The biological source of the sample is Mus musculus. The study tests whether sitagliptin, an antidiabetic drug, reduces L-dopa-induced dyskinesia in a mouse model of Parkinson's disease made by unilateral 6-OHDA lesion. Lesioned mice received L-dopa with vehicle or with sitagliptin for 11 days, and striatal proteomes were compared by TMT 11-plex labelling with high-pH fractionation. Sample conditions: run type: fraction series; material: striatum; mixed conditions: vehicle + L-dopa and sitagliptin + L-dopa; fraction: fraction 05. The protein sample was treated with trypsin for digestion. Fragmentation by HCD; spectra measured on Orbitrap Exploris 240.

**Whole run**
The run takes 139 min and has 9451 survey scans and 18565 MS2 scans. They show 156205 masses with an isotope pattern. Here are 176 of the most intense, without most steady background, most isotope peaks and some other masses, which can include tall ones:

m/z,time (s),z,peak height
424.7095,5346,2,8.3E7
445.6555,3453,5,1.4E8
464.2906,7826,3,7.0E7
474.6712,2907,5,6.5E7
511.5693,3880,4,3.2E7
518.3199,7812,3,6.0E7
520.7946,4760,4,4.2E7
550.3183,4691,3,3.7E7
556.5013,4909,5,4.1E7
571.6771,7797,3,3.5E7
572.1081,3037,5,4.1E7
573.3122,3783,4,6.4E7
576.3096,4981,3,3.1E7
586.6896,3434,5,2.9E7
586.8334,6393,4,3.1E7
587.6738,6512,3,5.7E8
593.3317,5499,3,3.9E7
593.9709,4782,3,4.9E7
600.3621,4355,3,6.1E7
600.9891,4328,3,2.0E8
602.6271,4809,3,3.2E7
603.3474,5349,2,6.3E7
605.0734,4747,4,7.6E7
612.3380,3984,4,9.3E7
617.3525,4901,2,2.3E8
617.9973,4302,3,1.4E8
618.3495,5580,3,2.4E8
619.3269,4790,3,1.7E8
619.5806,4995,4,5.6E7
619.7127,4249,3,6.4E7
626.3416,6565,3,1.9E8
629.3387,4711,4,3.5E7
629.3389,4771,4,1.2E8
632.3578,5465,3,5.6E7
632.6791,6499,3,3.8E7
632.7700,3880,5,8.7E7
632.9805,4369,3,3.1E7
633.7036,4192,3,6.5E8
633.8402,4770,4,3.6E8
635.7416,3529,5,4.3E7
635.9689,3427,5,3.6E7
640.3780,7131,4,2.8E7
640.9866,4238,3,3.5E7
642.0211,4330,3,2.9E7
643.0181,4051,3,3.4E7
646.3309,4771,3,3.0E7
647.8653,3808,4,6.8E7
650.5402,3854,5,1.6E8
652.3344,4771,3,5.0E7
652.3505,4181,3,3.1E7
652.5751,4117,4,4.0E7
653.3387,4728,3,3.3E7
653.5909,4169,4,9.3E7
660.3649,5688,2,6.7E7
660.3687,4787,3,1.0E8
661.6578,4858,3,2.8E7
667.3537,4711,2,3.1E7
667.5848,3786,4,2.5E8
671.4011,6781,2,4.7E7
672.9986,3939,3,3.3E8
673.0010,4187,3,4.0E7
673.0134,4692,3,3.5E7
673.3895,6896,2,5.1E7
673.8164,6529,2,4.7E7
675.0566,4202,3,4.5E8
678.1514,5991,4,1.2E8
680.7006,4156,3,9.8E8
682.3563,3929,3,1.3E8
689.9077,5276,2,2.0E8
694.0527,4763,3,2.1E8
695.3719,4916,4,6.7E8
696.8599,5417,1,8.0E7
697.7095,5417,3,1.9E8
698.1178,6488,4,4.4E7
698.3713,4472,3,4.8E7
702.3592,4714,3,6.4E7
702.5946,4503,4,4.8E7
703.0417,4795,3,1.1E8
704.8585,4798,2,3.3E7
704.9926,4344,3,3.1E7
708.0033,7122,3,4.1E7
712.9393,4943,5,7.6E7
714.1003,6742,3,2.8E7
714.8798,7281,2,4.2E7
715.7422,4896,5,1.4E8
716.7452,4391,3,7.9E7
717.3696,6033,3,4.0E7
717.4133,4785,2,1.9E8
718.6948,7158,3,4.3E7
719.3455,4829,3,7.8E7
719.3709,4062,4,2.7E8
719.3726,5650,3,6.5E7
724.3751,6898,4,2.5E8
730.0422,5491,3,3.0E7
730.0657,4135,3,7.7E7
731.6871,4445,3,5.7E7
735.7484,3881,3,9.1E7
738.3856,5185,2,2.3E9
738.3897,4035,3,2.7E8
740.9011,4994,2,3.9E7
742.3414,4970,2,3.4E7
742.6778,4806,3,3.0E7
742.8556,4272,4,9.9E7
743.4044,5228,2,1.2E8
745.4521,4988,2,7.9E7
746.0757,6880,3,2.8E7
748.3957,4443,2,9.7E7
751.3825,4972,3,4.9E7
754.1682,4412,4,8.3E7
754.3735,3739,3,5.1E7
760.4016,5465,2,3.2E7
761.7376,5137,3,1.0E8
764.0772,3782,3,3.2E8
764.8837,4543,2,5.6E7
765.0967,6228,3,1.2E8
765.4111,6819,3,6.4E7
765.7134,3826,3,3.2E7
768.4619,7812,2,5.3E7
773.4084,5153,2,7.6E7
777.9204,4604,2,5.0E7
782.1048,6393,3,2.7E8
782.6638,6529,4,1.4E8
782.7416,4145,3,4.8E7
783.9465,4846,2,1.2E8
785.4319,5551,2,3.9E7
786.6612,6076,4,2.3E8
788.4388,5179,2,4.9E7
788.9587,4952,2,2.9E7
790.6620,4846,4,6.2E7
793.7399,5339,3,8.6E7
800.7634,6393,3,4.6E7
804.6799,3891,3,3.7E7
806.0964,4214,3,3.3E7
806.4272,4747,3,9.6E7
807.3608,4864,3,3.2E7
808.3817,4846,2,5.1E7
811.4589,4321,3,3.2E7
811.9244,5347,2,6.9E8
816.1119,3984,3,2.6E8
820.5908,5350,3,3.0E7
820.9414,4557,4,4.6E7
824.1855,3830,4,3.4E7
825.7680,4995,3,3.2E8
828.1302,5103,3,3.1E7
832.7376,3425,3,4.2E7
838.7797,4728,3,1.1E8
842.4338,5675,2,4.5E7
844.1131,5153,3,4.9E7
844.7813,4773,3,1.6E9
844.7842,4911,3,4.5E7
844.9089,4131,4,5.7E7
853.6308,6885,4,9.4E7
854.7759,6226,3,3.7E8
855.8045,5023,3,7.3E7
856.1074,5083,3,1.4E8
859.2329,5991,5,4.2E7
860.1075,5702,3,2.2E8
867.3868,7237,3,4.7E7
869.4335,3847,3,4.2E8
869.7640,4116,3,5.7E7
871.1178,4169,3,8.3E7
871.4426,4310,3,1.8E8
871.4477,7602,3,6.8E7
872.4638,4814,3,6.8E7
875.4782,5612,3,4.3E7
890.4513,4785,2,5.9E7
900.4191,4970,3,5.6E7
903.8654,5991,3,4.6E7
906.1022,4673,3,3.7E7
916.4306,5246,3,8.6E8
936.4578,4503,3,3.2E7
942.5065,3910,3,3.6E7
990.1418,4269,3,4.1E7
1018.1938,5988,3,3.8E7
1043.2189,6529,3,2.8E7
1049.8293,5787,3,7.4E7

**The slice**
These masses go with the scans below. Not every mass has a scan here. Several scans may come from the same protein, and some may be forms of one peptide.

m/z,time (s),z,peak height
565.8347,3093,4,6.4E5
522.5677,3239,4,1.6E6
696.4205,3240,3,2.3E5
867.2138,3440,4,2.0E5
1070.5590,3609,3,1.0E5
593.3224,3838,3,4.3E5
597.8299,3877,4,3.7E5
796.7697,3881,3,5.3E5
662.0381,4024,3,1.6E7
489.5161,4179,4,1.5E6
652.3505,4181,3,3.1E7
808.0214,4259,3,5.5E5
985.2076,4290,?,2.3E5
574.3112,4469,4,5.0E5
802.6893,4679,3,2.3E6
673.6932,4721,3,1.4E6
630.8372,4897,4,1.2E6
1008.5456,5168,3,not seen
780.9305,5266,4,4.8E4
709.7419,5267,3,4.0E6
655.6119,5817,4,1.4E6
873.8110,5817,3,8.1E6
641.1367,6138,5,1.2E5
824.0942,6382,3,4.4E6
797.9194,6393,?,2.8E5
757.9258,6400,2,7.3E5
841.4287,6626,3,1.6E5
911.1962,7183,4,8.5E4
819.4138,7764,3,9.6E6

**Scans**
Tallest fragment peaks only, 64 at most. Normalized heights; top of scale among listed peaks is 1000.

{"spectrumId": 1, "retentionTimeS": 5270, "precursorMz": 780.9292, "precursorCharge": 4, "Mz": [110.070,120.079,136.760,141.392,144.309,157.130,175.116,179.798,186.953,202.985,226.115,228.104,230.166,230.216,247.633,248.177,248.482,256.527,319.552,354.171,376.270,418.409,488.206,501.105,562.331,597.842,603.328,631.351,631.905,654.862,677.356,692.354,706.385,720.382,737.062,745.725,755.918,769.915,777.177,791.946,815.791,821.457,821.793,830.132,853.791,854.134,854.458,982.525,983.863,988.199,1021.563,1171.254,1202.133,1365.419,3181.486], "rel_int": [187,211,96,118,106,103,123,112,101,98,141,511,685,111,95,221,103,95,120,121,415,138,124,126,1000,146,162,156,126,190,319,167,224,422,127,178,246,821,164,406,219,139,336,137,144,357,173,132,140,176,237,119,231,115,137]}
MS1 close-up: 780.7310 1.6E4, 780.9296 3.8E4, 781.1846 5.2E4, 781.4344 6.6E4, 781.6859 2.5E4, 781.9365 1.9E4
Top hit: (+229.16)-IMESFK(+229.16)NMVPQQALVIRDGEK(+229.16), 0.90
From: Sodium/potassium-transporting ATPase subunit alpha-4 (Atp1a4, Q9WV27)
Labelled peaks: 120.08 imm. F, 230.17 whole tag, 354.17 internal PQQ, 376.27 y1, 562.33 y3, 597.84 b6^2, 603.33 b3, 654.86 b7^2, 677.36 y4, 720.38 b8^2, 769.92 b9^2, 791.95 y12^2, 853.79 b18^3

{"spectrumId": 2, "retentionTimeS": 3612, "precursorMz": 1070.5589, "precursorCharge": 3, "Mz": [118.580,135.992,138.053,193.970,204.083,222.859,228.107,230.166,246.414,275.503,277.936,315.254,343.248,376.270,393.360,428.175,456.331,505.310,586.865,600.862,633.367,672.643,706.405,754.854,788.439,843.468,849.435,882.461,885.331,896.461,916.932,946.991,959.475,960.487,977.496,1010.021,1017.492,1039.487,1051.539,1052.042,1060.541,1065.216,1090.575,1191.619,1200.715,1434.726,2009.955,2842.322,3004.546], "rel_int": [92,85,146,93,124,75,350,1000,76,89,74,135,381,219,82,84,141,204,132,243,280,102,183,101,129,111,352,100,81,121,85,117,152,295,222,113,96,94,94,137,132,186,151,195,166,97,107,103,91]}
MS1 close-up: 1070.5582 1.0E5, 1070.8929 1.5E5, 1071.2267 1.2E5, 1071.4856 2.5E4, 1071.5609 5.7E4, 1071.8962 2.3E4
Top hit: (+229.16)-ILGENSK(+229.16)PNYGC(+57.02)QVTIQSEQEK(+229.16), 0.99
From: Activating signal cointegrator 1 complex subunit 3 (Ascc3, E9PZJ8)
Labelled peaks: 230.17 whole tag, 315.25 a1, 343.25 b1, 376.27 y1, 456.33 b2, 505.31 y2, 600.86 b7^2, 633.37 y3, 706.41 b9^2, 843.47 b6, 849.44 y5, 896.46 b12^2, 959.48 y6-H2O, 960.49 b13^2, 977.50 y6, 1010.02 b14^2, 1051.54 b15-H2O^2, 1052.04 b15-NH3^2, 1060.54 b15^2, 1090.58 y7, 1191.62 y8, 1200.72 b7, 2009.96 y15

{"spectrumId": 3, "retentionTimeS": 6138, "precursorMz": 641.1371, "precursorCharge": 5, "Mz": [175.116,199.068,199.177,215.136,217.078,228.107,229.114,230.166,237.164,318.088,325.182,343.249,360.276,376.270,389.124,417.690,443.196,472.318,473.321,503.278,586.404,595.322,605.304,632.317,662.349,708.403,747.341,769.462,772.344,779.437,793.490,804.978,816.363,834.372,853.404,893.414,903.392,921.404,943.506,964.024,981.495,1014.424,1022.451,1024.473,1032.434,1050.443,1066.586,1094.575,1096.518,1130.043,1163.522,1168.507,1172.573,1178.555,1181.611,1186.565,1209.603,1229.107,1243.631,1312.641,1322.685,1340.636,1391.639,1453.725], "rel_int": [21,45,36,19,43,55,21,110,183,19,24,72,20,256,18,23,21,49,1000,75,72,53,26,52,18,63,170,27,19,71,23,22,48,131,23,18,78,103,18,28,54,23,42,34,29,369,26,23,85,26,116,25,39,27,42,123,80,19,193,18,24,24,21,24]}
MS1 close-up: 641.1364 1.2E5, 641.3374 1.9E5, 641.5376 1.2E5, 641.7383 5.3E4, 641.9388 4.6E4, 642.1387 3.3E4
Top hit: (+229.16)-IC(+57.02)EDSSELLDSDALNRPLNIMIPK(+229.16), 0.99
From: Transportin-2 (Tnpo2, Q99LG2)
Labelled peaks: 199.07 internal SE-H2O, 217.08 internal SE, 229.11 internal LD, 230.17 whole tag, 237.16 y2^2, 318.09 internal DSD, 325.18 internal PLN, 343.25 b1, 376.27 y1, 389.12 internal DSDA, 473.32 y2, 503.28 b2, 586.40 y3, 632.32 b3, 747.34 b4, 769.46 y11^2, 804.98 y12^2, 816.36 b5-H2O, 834.37 b5, 893.41 a6, 903.39 b6-H2O, 921.40 b6, 1022.45 a7, 1024.47 b16^2, 1032.43 b7-H2O, 1050.44 b7, 1163.52 b8, 1186.57 b19^2, 1391.64 b10

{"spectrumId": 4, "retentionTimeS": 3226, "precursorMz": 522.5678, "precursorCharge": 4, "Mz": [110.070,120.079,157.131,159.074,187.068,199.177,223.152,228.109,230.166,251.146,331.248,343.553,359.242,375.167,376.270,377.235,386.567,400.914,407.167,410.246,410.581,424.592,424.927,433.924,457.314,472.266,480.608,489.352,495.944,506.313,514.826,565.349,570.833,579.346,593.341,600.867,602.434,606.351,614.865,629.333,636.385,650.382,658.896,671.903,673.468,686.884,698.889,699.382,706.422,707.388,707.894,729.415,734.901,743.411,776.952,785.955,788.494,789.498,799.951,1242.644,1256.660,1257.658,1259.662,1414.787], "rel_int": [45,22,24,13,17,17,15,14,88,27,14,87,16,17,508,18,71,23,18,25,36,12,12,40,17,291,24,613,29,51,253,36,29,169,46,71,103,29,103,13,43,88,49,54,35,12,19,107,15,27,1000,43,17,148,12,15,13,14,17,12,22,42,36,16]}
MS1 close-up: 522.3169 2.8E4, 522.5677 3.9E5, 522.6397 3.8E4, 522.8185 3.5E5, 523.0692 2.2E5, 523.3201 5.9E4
Top hit: (+229.16)-RK(+229.16)AVDEAADALLK(+229.16), 0.99
From: MICOS complex subunit Mic60 (Immt, Q8CAQ8)
Labelled peaks: 159.07 internal AD-CO, 187.07 internal AD, 230.17 whole tag, 343.55 b5^3, 359.24 y1-NH3, 376.27 y1, 386.57 b6^3, 410.25 b7^3, 410.58 b7^3+i, 433.92 b8^3, 457.31 b4^2, 472.27 b9^3, 489.35 y2, 495.94 b10^3, 506.31 b5-NH3^2, 514.83 b5^2, 570.83 b6-NH3^2, 579.35 b6^2, 602.43 y3, 606.35 b7-NH3^2, 614.87 b7^2, 650.38 b8^2, 673.47 y4, 698.89 b9-H2O^2, 699.38 b9-NH3^2, 707.89 b9^2, 734.90 b10-NH3^2, 743.41 b10^2, 788.49 y5, 799.95 b11^2, 1414.79 b9

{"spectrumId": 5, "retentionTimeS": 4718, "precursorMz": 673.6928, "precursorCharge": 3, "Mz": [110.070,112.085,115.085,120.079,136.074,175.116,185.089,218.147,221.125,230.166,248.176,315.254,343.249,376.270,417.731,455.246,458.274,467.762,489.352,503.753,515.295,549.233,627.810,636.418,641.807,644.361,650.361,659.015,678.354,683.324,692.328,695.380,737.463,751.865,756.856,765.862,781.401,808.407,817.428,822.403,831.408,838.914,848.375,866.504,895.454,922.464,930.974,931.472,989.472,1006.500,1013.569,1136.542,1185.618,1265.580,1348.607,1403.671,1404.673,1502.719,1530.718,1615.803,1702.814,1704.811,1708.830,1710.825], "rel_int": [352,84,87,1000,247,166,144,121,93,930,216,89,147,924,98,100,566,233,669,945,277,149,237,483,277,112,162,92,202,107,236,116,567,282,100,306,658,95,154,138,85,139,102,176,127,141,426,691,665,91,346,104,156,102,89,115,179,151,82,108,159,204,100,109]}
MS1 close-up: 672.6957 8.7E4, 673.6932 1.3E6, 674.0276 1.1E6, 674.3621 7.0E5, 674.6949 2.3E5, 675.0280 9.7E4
Top hit: (+229.16)-LDGYRGDFETFIK(+229.16), 0.99
From: ATP-binding cassette sub-family F member 3 (Abcf3, Q8K268)
Labelled peaks: 112.09 imm. R-NH3, 120.08 imm. F, 136.07 imm. Y, 230.17 whole tag, 315.25 a1, 343.25 b1, 376.27 y1, 417.73 b5^2, 458.27 b2, 489.35 y2, 503.75 b7^2, 515.30 b3, 636.42 y3, 641.81 b9^2, 650.36 a4, 678.35 b4, 683.32 b10-H2O^2, 692.33 b10^2, 737.46 y4, 756.86 b11-H2O^2, 765.86 b11^2, 781.40 y11^2, 817.43 b5-NH3, 822.40 b12^2, 838.91 y12^2, 866.50 y5, 989.47 b7-NH3, 1006.50 b7, 1013.57 y6, 1136.54 b8-NH3, 1185.62 y8, 1265.58 b9-NH3, 1502.72 a11, 1530.72 b11

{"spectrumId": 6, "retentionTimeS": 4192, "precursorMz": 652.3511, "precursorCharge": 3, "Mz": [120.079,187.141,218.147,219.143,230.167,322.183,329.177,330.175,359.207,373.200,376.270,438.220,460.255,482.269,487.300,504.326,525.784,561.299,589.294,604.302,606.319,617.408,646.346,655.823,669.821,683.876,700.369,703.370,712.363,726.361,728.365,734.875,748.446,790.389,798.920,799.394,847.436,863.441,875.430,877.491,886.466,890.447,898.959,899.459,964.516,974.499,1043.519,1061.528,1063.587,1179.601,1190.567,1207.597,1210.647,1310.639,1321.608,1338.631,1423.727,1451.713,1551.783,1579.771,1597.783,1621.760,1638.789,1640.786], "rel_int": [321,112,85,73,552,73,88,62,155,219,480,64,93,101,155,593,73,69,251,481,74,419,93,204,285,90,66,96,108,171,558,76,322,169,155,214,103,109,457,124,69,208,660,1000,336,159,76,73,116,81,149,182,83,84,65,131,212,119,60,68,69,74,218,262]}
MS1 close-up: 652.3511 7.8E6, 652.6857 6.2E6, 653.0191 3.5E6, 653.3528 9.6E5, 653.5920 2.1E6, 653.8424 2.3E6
Top hit: (+229.16)-ETERFVSEMLQK(+229.16), 0.99
From: Guanine deaminase (Gda, Q9R111)
Labelled peaks: 120.08 imm. F, 230.17 whole tag, 359.21 b1, 373.20 b4^2, 376.27 y1, 438.22 b5-NH3^2, 460.26 b2, 487.30 y2-NH3, 504.33 y2, 561.30 a3, 589.29 b3, 604.30 b8^2, 617.41 y3, 646.35 precursor-H2O^3, 669.82 b9^2, 683.88 y9^2, 726.36 b10^2, 728.37 b4-NH3, 748.45 y4, 790.39 b11^2, 798.92 y11^2, 875.43 b5-NH3, 877.49 y5, 964.52 y6, 974.50 b6-NH3, 1061.53 b7-NH3, 1063.59 y7, 1179.60 a8, 1190.57 b8-NH3, 1207.60 b8, 1210.65 y8, 1310.64 a9, 1321.61 b9-NH3, 1338.63 b9, 1423.73 a10, 1451.71 b10, 1551.78 a11, 1579.77 b11

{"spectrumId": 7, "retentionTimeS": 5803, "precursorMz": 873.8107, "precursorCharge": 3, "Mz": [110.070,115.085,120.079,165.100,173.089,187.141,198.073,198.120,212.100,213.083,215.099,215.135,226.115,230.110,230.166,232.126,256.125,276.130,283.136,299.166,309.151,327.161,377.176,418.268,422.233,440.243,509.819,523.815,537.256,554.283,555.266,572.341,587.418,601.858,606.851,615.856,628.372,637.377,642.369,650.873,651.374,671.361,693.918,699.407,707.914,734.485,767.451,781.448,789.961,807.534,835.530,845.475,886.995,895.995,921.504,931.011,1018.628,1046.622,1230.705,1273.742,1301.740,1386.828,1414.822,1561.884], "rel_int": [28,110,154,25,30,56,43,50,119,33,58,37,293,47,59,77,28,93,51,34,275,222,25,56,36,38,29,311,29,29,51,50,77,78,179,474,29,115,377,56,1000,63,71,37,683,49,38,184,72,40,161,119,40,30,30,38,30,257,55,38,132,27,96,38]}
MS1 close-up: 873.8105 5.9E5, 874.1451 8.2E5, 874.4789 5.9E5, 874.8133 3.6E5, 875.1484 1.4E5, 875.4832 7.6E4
Top hit: (+229.16)-K(+229.16)FTPNPSAIFQTSAPQTLNV, 0.99
From: MAP6 domain-containing protein 1 (Map6d1, Q14BB9)
Labelled peaks: 120.08 imm. F, 187.14 internal TL-CO, 198.12 internal PQ-CO, 212.10 internal PN, 215.10 y2-NH3, 215.14 internal TL, 226.12 internal PQ, 230.11 internal QT, 230.17 whole tag, 232.13 y2, 256.13 internal PSA, 276.13 internal FQ, 309.15 internal PNP, 327.16 internal PQT, 377.18 internal FQT, 418.27 b3^2, 440.24 internal PQTL, 523.82 b5^2, 554.28 internal PQTLN, 572.34 b6^2, 587.42 b1, 606.85 b7-H2O^2, 615.86 b7^2, 642.37 b8-H2O^2, 651.37 b8^2, 671.36 y6, 699.41 b9-NH3^2, 707.91 b9^2, 734.49 b2, 781.45 b10^2, 807.53 a3, 835.53 b3, 845.48 b11^2, 887.00 b12-H2O^2, 896.00 b12^2, 1018.63 a5, 1046.62 b5, 1230.71 b7, 1273.74 a8, 1301.74 b8, 1386.83 a9, 1414.82 b9, 1561.88 b10

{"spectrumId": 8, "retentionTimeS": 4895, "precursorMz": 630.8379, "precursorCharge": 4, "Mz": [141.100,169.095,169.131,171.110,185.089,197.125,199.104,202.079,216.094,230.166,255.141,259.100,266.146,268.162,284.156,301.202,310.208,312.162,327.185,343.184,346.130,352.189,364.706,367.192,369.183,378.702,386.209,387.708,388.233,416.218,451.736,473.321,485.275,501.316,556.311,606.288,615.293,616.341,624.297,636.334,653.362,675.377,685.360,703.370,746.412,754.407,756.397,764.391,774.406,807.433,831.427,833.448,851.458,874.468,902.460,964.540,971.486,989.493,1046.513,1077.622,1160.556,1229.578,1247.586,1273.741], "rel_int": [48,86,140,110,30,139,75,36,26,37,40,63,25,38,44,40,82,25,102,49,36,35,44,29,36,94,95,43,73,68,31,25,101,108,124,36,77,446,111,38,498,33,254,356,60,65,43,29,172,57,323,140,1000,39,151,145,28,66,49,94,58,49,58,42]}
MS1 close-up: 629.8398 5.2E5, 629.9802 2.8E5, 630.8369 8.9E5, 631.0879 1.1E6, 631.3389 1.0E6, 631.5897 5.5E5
Top hit: (+229.16)-ASLDSAGASGNSPVLLPTPAVGGPR, 0.99
From: Rhotekin (Rtkn, Q8C6B2)
Labelled peaks: 141.10 internal PA-CO, 169.10 internal PA, 169.13 internal PV-CO, 171.11 internal AV, 185.09 internal SP, 197.13 internal PV, 199.10 internal PT, 202.08 internal NS, 216.09 internal SAG, 230.17 whole tag, 255.14 y2-NH3, 259.10 internal SGN, 266.15 internal SPV-H2O, 268.16 internal PAV, 284.16 internal SPV, 301.20 b1, 310.21 internal PVL, 312.16 y3-NH3, 327.19 y7^2, 346.13 internal SGNS, 367.19 internal PTPA, 369.18 y4-NH3, 386.21 y4, 388.23 b2, 473.32 a3, 485.28 y5, 501.32 b3, 556.31 y6, 616.34 b4, 636.33 y7-NH3, 653.36 y7, 675.38 a5, 685.36 b5-H2O, 703.37 b5, 746.41 a6, 754.41 y8, 756.40 b6-H2O, 774.41 b6, 831.43 b7, 833.45 y9-H2O, 851.46 y9, 874.47 a8, 902.46 b8, 964.54 y10, 971.49 b9-H2O, 989.49 b9, 1046.51 b10, 1077.62 y11, 1160.56 b11, 1229.58 b12-H2O, 1247.59 b12, 1273.74 y13

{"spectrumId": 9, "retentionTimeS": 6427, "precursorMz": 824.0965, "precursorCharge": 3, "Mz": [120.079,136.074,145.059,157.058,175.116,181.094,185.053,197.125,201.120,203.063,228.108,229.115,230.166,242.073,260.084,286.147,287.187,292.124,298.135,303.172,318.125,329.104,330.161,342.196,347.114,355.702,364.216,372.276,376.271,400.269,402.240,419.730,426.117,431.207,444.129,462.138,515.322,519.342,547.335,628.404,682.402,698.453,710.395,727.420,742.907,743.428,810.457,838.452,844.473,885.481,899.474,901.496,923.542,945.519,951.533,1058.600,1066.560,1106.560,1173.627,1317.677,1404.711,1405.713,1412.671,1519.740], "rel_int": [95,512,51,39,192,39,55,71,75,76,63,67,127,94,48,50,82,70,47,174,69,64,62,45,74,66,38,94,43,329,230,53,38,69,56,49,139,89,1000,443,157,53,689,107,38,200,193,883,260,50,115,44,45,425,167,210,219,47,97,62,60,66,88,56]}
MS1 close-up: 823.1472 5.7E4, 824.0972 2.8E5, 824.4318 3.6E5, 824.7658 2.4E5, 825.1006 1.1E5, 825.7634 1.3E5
Top hit: (+229.16)-GIFYQIDSGSDLTTDLIVQR, 0.99
From: Ethanolamine-phosphate cytidylyltransferase (Pcyt2, Q922E4)
Labelled peaks: 120.08 imm. F, 136.07 imm. Y, 145.06 internal SG, 175.12 y1, 185.05 internal DS-H2O, 201.12 internal ID-CO, 203.06 internal DS, 229.12 internal ID, 230.17 whole tag, 242.07 internal DSG-H2O, 260.08 internal DSG, 286.15 y2-NH3, 287.19 b1, 292.12 internal YQ, 303.17 y2, 318.13 internal TTD, 330.16 internal DLT, 342.20 internal DLI, 347.11 internal DSGS, 372.28 a2, 400.27 b2, 402.24 y3, 431.21 internal DLTT, 515.32 y4, 519.34 a3, 547.34 b3, 628.40 y5, 682.40 a4, 710.40 b4, 743.43 y6, 810.46 a5, 838.45 b5, 844.47 y7, 923.54 a6, 945.52 y8, 951.53 b6, 1058.60 y9, 1066.56 b7, 1173.63 y10, 1317.68 y12, 1404.71 y13, 1405.71 y13+i, 1412.67 b11, 1519.74 y14

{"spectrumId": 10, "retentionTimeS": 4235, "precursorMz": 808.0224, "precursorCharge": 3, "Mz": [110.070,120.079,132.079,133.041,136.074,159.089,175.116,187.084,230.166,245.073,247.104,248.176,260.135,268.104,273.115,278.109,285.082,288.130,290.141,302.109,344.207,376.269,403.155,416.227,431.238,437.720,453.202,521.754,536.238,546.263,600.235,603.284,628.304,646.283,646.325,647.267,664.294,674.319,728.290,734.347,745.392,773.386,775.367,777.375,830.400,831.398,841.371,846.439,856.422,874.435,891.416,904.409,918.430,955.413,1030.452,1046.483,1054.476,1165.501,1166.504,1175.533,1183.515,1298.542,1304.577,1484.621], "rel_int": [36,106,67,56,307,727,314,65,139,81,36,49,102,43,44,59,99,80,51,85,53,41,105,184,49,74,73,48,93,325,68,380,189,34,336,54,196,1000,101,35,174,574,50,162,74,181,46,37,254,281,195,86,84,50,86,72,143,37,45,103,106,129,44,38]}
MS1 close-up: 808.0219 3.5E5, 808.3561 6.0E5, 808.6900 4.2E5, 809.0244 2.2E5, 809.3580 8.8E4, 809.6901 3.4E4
Top hit: (+229.16)-NSDGAVTWDEYNIQM(+15.99)YDR, 0.99
From: Reticulocalbin-2 (Rcn2, Q8BP92)
Labelled peaks: 136.07 imm. Y, 159.09 imm. W, 175.12 y1, 230.17 whole tag, 245.07 internal DE, 260.14 internal TW-CO, 273.12 y2-NH3, 278.11 internal YN, 288.13 internal TW, 290.14 y2, 302.11 internal WD, 344.21 b1, 403.16 internal TWD, 431.24 b2, 453.20 y3, 536.24 y4-CH4SO, 546.26 b3, 600.24 y4, 603.28 b4, 646.33 a5, 664.29 y5-CH4SO, 674.32 b5, 728.29 y5, 745.39 a6, 773.39 b6, 777.38 y6-CH4SO, 841.37 y6, 846.44 a7, 856.42 b7-H2O, 874.44 b7, 891.42 y7-CH4SO, 955.41 y7, 1054.48 y8-CH4SO, 1175.53 b9, 1183.52 y9-CH4SO, 1298.54 y10-CH4SO, 1304.58 b10, 1484.62 y11-CH4SO

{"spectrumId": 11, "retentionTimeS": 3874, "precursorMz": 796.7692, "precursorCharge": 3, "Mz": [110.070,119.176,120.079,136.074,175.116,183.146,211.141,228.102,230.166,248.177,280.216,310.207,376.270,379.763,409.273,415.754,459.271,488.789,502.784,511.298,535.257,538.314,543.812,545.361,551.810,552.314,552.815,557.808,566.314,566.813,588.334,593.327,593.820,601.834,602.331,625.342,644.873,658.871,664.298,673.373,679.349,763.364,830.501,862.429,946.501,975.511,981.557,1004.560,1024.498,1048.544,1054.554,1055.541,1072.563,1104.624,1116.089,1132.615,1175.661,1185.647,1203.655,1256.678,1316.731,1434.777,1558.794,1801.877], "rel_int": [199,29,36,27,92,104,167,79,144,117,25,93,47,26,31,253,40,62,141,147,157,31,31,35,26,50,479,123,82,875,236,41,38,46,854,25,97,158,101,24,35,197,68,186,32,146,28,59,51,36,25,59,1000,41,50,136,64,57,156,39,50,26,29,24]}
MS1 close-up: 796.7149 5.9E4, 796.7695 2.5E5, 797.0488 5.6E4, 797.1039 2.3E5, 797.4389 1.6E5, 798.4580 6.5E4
Top hit: (+229.16)-K(+229.16)QDSSQAIPLVVESC(+57.02)IR, 0.99
From: SLIT-ROBO Rho GTPase-activating protein 2 (Srgap2, Q91Z67)
Labelled peaks: 175.12 y1, 183.15 internal IP-CO, 211.14 internal IP, 230.17 whole tag, 310.21 internal PLV, 409.27 internal PLVV, 415.75 b3^2, 459.27 b4^2, 502.78 b5^2, 535.26 y4, 538.31 internal PLVVE, 557.81 b6-H2O^2, 566.81 b6^2, 593.33 y10^2, 593.82 b7-NH3^2, 602.33 b7^2, 625.34 internal PLVVES, 658.87 b8^2, 664.30 y5, 763.36 y6, 830.50 b3, 862.43 y7, 975.51 y8, 1004.56 b5, 1054.55 y9-H2O, 1055.54 y9-NH3, 1072.56 y9, 1104.62 a6, 1132.62 b6, 1175.66 a7, 1185.65 y10, 1203.66 b7, 1256.68 y11, 1316.73 b8, 1558.79 y14, 1801.88 y16

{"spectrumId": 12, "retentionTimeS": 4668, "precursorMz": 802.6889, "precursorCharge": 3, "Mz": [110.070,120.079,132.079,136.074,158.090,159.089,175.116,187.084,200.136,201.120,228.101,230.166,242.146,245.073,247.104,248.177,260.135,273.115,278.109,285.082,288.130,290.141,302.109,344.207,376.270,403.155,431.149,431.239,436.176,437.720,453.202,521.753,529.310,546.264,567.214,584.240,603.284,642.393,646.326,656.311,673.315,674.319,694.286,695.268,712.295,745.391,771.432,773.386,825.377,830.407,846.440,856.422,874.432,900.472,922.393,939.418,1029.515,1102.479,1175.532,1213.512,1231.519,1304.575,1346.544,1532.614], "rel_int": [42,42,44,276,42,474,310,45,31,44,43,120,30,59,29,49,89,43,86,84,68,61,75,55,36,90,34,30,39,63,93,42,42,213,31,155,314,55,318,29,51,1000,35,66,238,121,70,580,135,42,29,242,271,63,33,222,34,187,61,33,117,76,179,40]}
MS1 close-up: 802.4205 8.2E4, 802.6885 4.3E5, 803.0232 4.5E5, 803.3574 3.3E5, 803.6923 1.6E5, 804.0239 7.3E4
Compared with scan 10, this peptide measures about 16.00 Da lighter. The peaks in common include scan 10's b5, b6, b7, b9, b10, y1, y2 and y3. Shifted by that mass: scan 10's y4 to 584.24, y5 to 712.30, y6 to 825.38, y7 to 939.42.
Top hit: (+229.16)-NSDGAVTWDEYNIQMYDR, 0.99
From: Reticulocalbin-2 (Rcn2, Q8BP92)
Labelled peaks: 136.07 imm. Y, 158.09 y1-NH3, 159.09 imm. W, 175.12 y1, 201.12 internal VT, 230.17 whole tag, 242.15 internal IQ, 245.07 internal DE, 260.14 internal TW-CO, 273.12 y2-NH3, 278.11 internal YN, 288.13 internal TW, 290.14 y2, 302.11 internal WD, 344.21 b1, 403.16 internal TWD, 431.15 internal WDE, 431.24 b2, 436.18 y3-NH3, 453.20 y3, 546.26 b3, 567.21 y4-NH3, 584.24 y4, 603.28 b4, 646.33 a5, 656.31 b5-H2O, 674.32 b5, 694.29 y5-H2O, 695.27 y5-NH3, 712.30 y5, 745.39 a6, 773.39 b6, 825.38 y6, 846.44 a7, 856.42 b7-H2O, 874.43 b7, 922.39 y7-NH3, 939.42 y7, 1102.48 y8, 1175.53 b9, 1213.51 y9-H2O, 1231.52 y9, 1304.58 b10, 1346.54 y10, 1532.61 y11

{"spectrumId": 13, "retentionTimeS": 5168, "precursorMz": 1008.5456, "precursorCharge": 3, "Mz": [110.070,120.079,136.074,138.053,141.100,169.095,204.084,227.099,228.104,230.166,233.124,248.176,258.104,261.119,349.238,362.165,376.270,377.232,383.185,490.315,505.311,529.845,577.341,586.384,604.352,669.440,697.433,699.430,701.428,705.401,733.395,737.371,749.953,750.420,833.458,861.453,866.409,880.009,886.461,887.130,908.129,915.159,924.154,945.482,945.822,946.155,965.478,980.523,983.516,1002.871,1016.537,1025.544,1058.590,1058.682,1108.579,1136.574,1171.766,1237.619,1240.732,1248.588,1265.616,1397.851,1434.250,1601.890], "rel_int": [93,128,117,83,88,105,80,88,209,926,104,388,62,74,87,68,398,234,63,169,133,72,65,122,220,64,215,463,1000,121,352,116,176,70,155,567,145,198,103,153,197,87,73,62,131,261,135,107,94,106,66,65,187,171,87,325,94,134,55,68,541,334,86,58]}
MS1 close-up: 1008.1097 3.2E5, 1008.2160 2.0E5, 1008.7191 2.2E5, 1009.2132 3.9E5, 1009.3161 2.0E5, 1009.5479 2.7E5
Top hit: (+229.16)-FLNEQFQEPYTPELK(+229.16)PVEK(+229.16), 0.99
From: Activating signal cointegrator 1 complex subunit 3 (Ascc3, E9PZJ8)
Labelled peaks: 120.08 imm. F, 136.07 imm. Y, 227.10 internal EP, 230.17 whole tag, 233.12 internal PY-CO, 258.10 internal EQ, 261.12 internal PY, 349.24 a1, 362.17 internal PYT, 376.27 y1, 377.23 b1, 490.32 b2, 505.31 y2, 529.85 y5^2, 586.38 y6^2, 604.35 b3, 697.43 internal PELK(+229.16), 699.43 y8^2, 701.43 y4, 705.40 a4, 733.40 b4, 749.95 y9^2, 833.46 a5, 861.45 b5, 880.01 y11^2, 1002.87 precursor-NH3^3, 1058.68 y5, 1108.58 a7, 1136.57 b7, 1171.77 y6, 1237.62 a8, 1248.59 b8-NH3, 1265.62 b8, 1397.85 y8

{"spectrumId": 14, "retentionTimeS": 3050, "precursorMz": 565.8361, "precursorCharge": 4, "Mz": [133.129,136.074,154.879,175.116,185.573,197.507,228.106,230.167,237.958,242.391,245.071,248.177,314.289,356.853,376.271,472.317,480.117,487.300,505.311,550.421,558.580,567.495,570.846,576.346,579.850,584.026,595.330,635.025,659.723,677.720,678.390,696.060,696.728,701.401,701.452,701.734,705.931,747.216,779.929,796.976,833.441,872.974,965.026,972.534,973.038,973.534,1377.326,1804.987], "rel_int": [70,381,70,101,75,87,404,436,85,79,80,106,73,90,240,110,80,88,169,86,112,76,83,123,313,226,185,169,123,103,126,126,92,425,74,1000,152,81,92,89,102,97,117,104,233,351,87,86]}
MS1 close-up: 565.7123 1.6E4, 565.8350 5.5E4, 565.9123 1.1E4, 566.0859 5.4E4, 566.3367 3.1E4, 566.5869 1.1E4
Top hit: (+229.16)-LK(+229.16)LEESLREQAEK(+229.16), 0.99
From: ATP-sensitive inward rectifier potassium channel 10 (Kcnj10, Q9JM63)
Labelled peaks: 230.17 whole tag, 376.27 y1, 487.30 y2-H2O, 505.31 y2, 570.85 b6-H2O^2, 576.35 y3, 579.85 b6^2, 595.33 y8^2, 705.93 b8-NH3^2, 833.44 y5

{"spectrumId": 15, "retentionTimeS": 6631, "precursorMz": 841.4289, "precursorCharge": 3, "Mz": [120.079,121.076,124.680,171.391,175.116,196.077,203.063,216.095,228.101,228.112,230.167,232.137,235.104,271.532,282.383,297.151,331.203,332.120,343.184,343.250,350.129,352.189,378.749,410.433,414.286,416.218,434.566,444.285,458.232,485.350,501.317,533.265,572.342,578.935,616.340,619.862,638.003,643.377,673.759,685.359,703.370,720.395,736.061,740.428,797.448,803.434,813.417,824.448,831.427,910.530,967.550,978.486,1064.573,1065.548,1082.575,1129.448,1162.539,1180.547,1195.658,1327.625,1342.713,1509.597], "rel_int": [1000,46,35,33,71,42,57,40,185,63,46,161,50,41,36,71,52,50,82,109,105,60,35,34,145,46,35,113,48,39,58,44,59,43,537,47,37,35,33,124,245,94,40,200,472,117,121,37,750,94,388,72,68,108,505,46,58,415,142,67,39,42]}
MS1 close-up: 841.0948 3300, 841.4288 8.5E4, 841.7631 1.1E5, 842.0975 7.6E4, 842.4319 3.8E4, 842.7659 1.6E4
Top hit: (+229.16)-LASDSQFSDFLDGLGPAQLVGR, 0.99
From: Regulating synaptic membrane exocytosis protein 2 (Rims2, Q9EQZ7)
Labelled peaks: 120.08 imm. F, 175.12 y1, 203.06 internal SD, 216.10 internal SQ, 230.17 whole tag, 232.14 y2, 235.10 internal FS, 297.15 internal PAQ, 331.20 y3, 332.12 internal FSD-H2O, 343.25 b1, 350.13 internal FSD, 414.29 b2, 444.29 y4, 501.32 b3, 572.34 y5, 616.34 b4, 643.38 y6, 685.36 b5-H2O, 703.37 b5, 740.43 y7, 797.45 y8, 803.43 a6, 813.42 b6-H2O, 831.43 b6, 910.53 y9, 967.55 y10, 978.49 b7, 1064.57 y11-H2O, 1065.55 y11-NH3, 1082.58 y11, 1162.54 b9-H2O, 1180.55 b9, 1195.66 y12, 1327.63 b10, 1342.71 y13

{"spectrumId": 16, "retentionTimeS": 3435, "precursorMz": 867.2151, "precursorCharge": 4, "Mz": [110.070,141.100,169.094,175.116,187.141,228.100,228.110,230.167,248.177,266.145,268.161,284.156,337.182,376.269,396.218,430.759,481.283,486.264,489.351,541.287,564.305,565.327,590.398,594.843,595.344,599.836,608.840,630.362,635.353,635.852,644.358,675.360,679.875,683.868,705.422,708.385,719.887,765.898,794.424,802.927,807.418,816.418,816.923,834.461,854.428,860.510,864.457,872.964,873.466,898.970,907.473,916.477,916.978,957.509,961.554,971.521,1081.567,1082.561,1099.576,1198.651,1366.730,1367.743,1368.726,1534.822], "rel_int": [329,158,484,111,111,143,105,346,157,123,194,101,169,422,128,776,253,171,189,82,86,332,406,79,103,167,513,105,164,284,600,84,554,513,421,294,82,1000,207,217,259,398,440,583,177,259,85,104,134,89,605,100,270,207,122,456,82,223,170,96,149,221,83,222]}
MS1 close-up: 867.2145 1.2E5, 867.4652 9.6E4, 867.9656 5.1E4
Top hit: (+229.16)-TK(+229.16)GDTPASAAGDTLSVPAPAVQHEDTIK(+229.16) at M+1, 0.90
From: a variant or close relative of MICOS complex subunit Mic60 (Immt, Q8CAQ8)
Labelled peaks: 110.07 imm. H, 141.10 internal PA-CO, 169.09 internal PA, 230.17 whole tag, 266.15 internal PAP, 268.16 internal VPA, 284.16 internal SVP, 337.18 internal PAPA, 376.27 y1, 396.22 internal PAVQ, 430.76 b4^2, 481.28 b5^2, 486.26 y6^2, 489.35 y2, 541.29 y7-H2O^2, 564.31 internal PAPAVQ, 565.33 b7^2, 590.40 y3, 608.84 b8^2, 635.85 b9-NH3^2, 644.36 b9^2, 675.36 y10-NH3^2, 679.88 b10^2, 683.87 y10^2, 705.42 y4, 708.39 b11^2, 765.90 b12^2, 807.42 b13-H2O^2, 816.42 b13^2, 816.92 b13^2+i, 834.46 y5, 860.51 b4, 864.46 b14-NH3^2, 872.96 b14^2, 873.47 b14^2+i, 907.47 b15-H2O^2, 916.48 b15^2, 916.98 b15^2+i, 961.55 b5, 971.52 y6, 1081.57 y7-H2O, 1082.56 y7-H2O+i, 1099.58 y7, 1198.65 y8, 1366.73 y10, 1367.74 y10+i, 1534.82 y12

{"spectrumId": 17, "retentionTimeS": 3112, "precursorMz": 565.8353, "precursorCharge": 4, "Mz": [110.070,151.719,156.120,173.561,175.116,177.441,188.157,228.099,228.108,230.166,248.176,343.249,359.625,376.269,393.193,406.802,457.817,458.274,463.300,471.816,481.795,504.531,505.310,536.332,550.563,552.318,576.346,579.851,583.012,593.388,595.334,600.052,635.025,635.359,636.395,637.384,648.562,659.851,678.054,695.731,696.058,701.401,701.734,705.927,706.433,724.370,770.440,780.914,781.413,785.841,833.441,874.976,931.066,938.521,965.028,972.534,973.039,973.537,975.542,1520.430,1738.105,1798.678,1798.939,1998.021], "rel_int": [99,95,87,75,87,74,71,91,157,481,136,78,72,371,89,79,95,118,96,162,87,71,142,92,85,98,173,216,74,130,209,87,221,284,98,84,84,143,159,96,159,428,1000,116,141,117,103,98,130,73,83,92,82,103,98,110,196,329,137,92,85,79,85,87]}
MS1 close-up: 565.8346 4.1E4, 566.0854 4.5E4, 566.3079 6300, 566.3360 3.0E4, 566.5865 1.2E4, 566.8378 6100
The same precursor as scan 14. The peaks in common include that scan's b6^2, y1, y2, y3, y5 and y8^2.
Top hit: (+229.16)-LK(+229.16)LEESLREQAEK(+229.16), 0.99
From: ATP-sensitive inward rectifier potassium channel 10 (Kcnj10, Q9JM63)
Labelled peaks: 230.17 whole tag, 343.25 b1, 376.27 y1, 463.30 b4-NH3^2, 471.82 b4^2, 505.31 y2, 536.33 b5^2, 576.35 y3, 579.85 b6^2, 595.33 y8^2, 636.40 b7^2, 659.85 y9^2, 705.93 b8-NH3^2, 706.43 b8-NH3^2+i, 724.37 y10^2, 780.91 y11^2, 781.41 y11^2+i, 833.44 y5

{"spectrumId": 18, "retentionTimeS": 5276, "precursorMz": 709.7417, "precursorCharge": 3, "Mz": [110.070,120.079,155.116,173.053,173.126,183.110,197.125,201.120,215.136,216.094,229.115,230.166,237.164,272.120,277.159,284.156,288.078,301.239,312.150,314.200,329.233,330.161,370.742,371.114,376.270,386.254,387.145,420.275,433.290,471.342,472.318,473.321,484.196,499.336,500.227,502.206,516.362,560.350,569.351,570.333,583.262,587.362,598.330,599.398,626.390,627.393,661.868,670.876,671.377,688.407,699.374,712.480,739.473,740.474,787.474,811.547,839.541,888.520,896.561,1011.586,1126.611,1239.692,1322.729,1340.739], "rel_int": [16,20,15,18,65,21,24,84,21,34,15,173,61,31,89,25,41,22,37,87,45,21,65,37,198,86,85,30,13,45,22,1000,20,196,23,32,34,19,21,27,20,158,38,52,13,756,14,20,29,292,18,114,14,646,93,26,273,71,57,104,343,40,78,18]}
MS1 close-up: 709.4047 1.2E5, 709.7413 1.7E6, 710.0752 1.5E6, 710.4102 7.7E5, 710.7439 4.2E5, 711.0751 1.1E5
Top hit: (+229.16)-GDLGSK(+229.16)GEQGLPGPK(+229.16), 0.90
From: Collagen alpha-1(XVIII) chain (Col18a1, P39061)
Labelled peaks: 201.12 internal DL-CO, 229.12 internal DL, 230.17 whole tag, 237.16 y2^2, 314.20 y4^2, 370.74 y5^2, 376.27 y1, 473.32 y2, 627.39 y4, 740.47 y5

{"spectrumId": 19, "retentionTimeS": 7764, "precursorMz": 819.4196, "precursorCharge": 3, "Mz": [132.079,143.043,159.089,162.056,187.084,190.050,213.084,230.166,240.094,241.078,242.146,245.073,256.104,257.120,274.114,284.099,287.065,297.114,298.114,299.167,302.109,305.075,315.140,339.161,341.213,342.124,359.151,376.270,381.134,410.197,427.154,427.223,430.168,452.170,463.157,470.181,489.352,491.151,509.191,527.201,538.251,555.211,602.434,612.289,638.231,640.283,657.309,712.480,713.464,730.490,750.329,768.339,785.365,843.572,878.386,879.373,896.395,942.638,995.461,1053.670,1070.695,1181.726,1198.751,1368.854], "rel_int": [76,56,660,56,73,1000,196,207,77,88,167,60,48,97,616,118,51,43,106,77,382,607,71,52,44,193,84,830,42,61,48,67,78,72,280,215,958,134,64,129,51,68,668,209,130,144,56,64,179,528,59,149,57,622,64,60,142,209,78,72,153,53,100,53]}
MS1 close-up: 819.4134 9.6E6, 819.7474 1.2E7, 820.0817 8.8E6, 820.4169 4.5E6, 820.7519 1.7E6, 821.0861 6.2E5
Top hit: (+42.01)-M(+15.99)DWQPDEQGLQQVLQLLK(+229.16), 0.99
From: Transportin-2 (Tnpo2, Q99LG2)
Labelled peaks: 159.09 imm. W, 162.06 a1, 190.05 b1, 213.08 internal PD, 230.17 whole tag, 241.08 b2-CH4SO, 242.15 internal LQ, 245.07 internal DE, 257.12 internal QQ, 274.11 internal DW-CO, 287.07 b2-H2O, 299.17 internal QGL, 302.11 internal DW, 305.08 b2, 315.14 internal WQ, 341.21 internal QVL, 342.12 internal PDE, 376.27 y1, 427.15 b3-CH4SO, 427.22 internal QGLQ, 430.17 internal DWQ, 463.16 a3, 470.18 internal QPDE, 489.35 y2, 491.15 b3, 527.20 internal PDEQG, 555.21 b4-CH4SO, 602.43 y3, 640.28 internal PDEQGL, 712.48 y4-H2O, 713.46 y4-NH3, 730.49 y4, 843.57 y5, 942.64 y6, 1053.67 y7-NH3, 1070.70 y7, 1181.73 y8-NH3, 1198.75 y8, 1368.85 y10

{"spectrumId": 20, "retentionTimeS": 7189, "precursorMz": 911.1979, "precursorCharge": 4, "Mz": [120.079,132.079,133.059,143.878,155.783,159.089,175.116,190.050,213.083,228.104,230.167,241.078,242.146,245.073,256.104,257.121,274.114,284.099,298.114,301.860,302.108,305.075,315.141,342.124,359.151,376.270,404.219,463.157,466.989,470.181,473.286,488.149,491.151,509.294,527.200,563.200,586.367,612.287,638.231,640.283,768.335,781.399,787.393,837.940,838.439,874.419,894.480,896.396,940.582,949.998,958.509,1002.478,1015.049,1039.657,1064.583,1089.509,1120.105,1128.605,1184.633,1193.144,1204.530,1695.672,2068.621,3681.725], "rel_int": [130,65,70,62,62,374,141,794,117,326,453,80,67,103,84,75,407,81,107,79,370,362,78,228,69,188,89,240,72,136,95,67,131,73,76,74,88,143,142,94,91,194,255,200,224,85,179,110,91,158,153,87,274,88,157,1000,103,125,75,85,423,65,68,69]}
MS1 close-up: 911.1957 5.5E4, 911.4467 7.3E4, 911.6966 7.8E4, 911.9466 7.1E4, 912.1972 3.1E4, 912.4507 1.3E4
Against scan 19, the neutral mass is about 1185.53 Da heavier. The peaks in common include that scan's b1, b2 and b3.
Top hit: (+42.01)-M(+15.99)DWQPDEQGLQQVLQLLK(+229.16)DSQSPNTATQR, 0.99
From: Transportin-2 (Tnpo2, Q99LG2)
Labelled peaks: 159.09 imm. W, 175.12 y1, 190.05 b1, 213.08 internal PD, 230.17 whole tag, 241.08 b2-CH4SO, 242.15 internal LQ, 245.07 internal DE, 257.12 internal QQ, 274.11 internal DW-CO, 302.11 internal DW, 305.08 b2, 315.14 internal WQ, 342.12 internal PDE, 404.22 y3, 463.16 a3, 470.18 internal QPDE, 473.29 internal K(+229.16)D, 491.15 b3, 527.20 internal PDEQG, 586.37 internal LK(+229.16)D, 640.28 internal PDEQGL, 781.40 y12^2, 787.39 y7, 837.94 y13^2, 838.44 y13^2+i, 874.42 y8, 894.48 y14^2, 950.00 y15-NH3^2, 958.51 y15^2, 1002.48 y9, 1015.05 y16^2, 1064.58 y17^2, 1089.51 y10, 1120.11 y18-NH3^2, 1128.61 y18^2, 1204.53 y11

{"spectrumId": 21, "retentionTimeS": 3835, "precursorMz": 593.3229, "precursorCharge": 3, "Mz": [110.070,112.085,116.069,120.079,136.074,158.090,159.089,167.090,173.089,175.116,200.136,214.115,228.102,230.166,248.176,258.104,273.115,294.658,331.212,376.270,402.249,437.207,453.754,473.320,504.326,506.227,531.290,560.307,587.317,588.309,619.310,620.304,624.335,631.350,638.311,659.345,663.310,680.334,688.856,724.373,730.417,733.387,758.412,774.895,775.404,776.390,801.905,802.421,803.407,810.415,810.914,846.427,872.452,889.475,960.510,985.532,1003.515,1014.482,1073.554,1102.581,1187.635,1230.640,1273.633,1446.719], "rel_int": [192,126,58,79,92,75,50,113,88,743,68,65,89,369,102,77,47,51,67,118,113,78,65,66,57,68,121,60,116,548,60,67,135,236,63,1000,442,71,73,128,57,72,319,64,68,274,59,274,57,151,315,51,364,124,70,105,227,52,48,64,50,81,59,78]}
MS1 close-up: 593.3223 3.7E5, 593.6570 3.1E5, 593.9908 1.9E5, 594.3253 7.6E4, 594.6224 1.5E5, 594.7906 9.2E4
Top hit: (+229.16)-TAEGAVNLISRFDR, 0.99
From: Methylenetetrahydrofolate reductase (NADPH) (Mthfr, Q9WU20)
Labelled peaks: 112.09 imm. R-NH3, 120.08 imm. F, 158.09 y1-NH3, 175.12 y1, 214.12 internal VN, 230.17 whole tag, 258.10 internal AEG, 273.12 y2-NH3, 331.21 b1, 402.25 b2, 437.21 y3, 453.75 y7^2, 506.23 internal SRFD, 531.29 b3, 560.31 y9^2, 587.32 precursor-H2O^3, 588.31 b4, 624.34 y11^2, 631.35 a5, 659.35 b5, 663.31 y5-NH3, 680.33 y5, 688.86 y12^2, 724.37 y13^2, 730.42 a6, 758.41 b6, 775.40 y6-H2O, 776.39 y6-NH3, 802.42 b13^2, 872.45 b7, 889.48 y7-NH3, 985.53 b8, 1003.52 y8-NH3, 1102.58 y9-NH3, 1230.64 y11-NH3

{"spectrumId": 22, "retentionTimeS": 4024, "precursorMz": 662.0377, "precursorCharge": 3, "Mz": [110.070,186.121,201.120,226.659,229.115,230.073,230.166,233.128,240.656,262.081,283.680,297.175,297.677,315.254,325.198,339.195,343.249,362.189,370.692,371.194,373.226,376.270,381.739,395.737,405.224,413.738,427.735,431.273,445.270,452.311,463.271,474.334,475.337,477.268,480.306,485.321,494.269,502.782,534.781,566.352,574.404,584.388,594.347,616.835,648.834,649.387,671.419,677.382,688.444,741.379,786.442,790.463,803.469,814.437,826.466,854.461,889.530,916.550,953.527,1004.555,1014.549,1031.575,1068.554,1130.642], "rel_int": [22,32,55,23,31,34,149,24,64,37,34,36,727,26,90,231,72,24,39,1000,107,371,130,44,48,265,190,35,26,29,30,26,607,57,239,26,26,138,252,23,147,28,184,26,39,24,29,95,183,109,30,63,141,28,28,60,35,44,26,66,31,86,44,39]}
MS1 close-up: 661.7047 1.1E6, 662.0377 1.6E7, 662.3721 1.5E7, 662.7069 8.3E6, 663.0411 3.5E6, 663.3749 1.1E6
Top hit: (+229.16)-LHNM(+15.99)IVDLDNVVK(+229.16), 0.99
From: MICOS complex subunit Mic60 (Immt, Q8CAQ8)
Labelled peaks: 110.07 imm. H, 201.12 internal DL-CO, 229.12 internal DL, 230.07 internal DN, 230.17 whole tag, 240.66 b2^2, 262.08 internal NM(+15.99), 297.68 b3^2, 315.25 a1, 343.25 b1, 362.19 b4-H2O^2, 371.19 b4^2, 376.27 y1, 427.74 b5^2, 452.31 a2, 475.34 y2, 477.27 b6^2, 480.31 b2, 534.78 b7^2, 566.35 a3, 574.40 y3, 594.35 b3, 648.83 b9^2, 671.42 y4-NH3, 677.38 b4-CH4SO, 688.44 y4, 741.38 b4, 786.44 y5-NH3, 790.46 b5-CH4SO, 803.47 y5, 826.47 a5, 854.46 b5, 889.53 b6-CH4SO, 916.55 y6, 953.53 b6, 1004.56 b7-CH4SO, 1014.55 y7-NH3, 1031.58 y7, 1068.55 b7, 1130.64 y8

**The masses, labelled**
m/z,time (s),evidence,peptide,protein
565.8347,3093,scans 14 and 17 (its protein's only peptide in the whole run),(+229.16)-LK(+229.16)LEESLREQAEK(+229.16),Kcnj10 (rests on one peptide)
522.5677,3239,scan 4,(+229.16)-RK(+229.16)AVDEAADALLK(+229.16),Immt
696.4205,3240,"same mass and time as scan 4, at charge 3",(+229.16)-RK(+229.16)AVDEAADALLK(+229.16),Immt
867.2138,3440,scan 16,(+229.16)-TK(+229.16)GDTPASAAGDTLSVPAPAVQHEDTIK(+229.16) at M+1,a variant or close relative of Immt
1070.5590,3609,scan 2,(+229.16)-ILGENSK(+229.16)PNYGC(+57.02)QVTIQSEQEK(+229.16),Ascc3
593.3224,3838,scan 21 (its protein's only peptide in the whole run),(+229.16)-TAEGAVNLISRFDR,Mthfr (rests on one peptide)
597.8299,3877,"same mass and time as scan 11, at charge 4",(+229.16)-K(+229.16)QDSSQAIPLVVESC(+57.02)IR,Srgap2
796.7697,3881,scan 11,(+229.16)-K(+229.16)QDSSQAIPLVVESC(+57.02)IR,Srgap2
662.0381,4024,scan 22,(+229.16)-LHNM(+15.99)IVDLDNVVK(+229.16),Immt
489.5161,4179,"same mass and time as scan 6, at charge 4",(+229.16)-ETERFVSEMLQK(+229.16),Gda
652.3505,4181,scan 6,(+229.16)-ETERFVSEMLQK(+229.16),Gda
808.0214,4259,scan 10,(+229.16)-NSDGAVTWDEYNIQM(+15.99)YDR,Rcn2
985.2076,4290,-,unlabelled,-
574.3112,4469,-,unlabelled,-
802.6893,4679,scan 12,(+229.16)-NSDGAVTWDEYNIQMYDR,Rcn2
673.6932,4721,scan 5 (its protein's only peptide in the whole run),(+229.16)-LDGYRGDFETFIK(+229.16),Abcf3 (rests on one peptide)
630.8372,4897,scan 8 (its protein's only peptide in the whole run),(+229.16)-ASLDSAGASGNSPVLLPTPAVGGPR,Rtkn (rests on one peptide)
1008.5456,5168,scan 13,(+229.16)-FLNEQFQEPYTPELK(+229.16)PVEK(+229.16),Ascc3
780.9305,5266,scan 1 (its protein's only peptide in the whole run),(+229.16)-IMESFK(+229.16)NMVPQQALVIRDGEK(+229.16),Atp1a4 (rests on one peptide)
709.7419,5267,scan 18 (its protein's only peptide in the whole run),(+229.16)-GDLGSK(+229.16)GEQGLPGPK(+229.16),Col18a1 (rests on one peptide)
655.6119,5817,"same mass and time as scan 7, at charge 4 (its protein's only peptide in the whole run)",(+229.16)-K(+229.16)FTPNPSAIFQTSAPQTLNV,Map6d1 (rests on one peptide)
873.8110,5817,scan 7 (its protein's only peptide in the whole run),(+229.16)-K(+229.16)FTPNPSAIFQTSAPQTLNV,Map6d1 (rests on one peptide)
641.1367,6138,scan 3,(+229.16)-IC(+57.02)EDSSELLDSDALNRPLNIMIPK(+229.16),Tnpo2
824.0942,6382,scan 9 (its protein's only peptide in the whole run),(+229.16)-GIFYQIDSGSDLTTDLIVQR,Pcyt2 (rests on one peptide)
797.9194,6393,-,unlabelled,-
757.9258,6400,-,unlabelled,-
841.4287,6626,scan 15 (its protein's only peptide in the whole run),(+229.16)-LASDSQFSDFLDGLGPAQLVGR,Rims2 (rests on one peptide)
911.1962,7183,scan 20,(+42.01)-M(+15.99)DWQPDEQGLQQVLQLLK(+229.16)DSQSPNTATQR,Tnpo2
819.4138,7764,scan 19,(+42.01)-M(+15.99)DWQPDEQGLQQVLQLLK(+229.16),Tnpo2

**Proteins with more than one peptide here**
- Scans 2 and 13: 2 peptides of Activating signal cointegrator 1 complex subunit 3 (Ascc3, E9PZJ8). These scans cover residues 199-217 and 313-334 of its 2198 residues.
- Scans 3, 19 and 20: 3 peptides of Transportin-2 (Tnpo2, Q99LG2). These scans cover residues 1-29 and 153-176 of its 887 residues.
- Scans 4, 16 and 22: 3 peptides of MICOS complex subunit Mic60 (Immt, Q8CAQ8) or of its close relatives.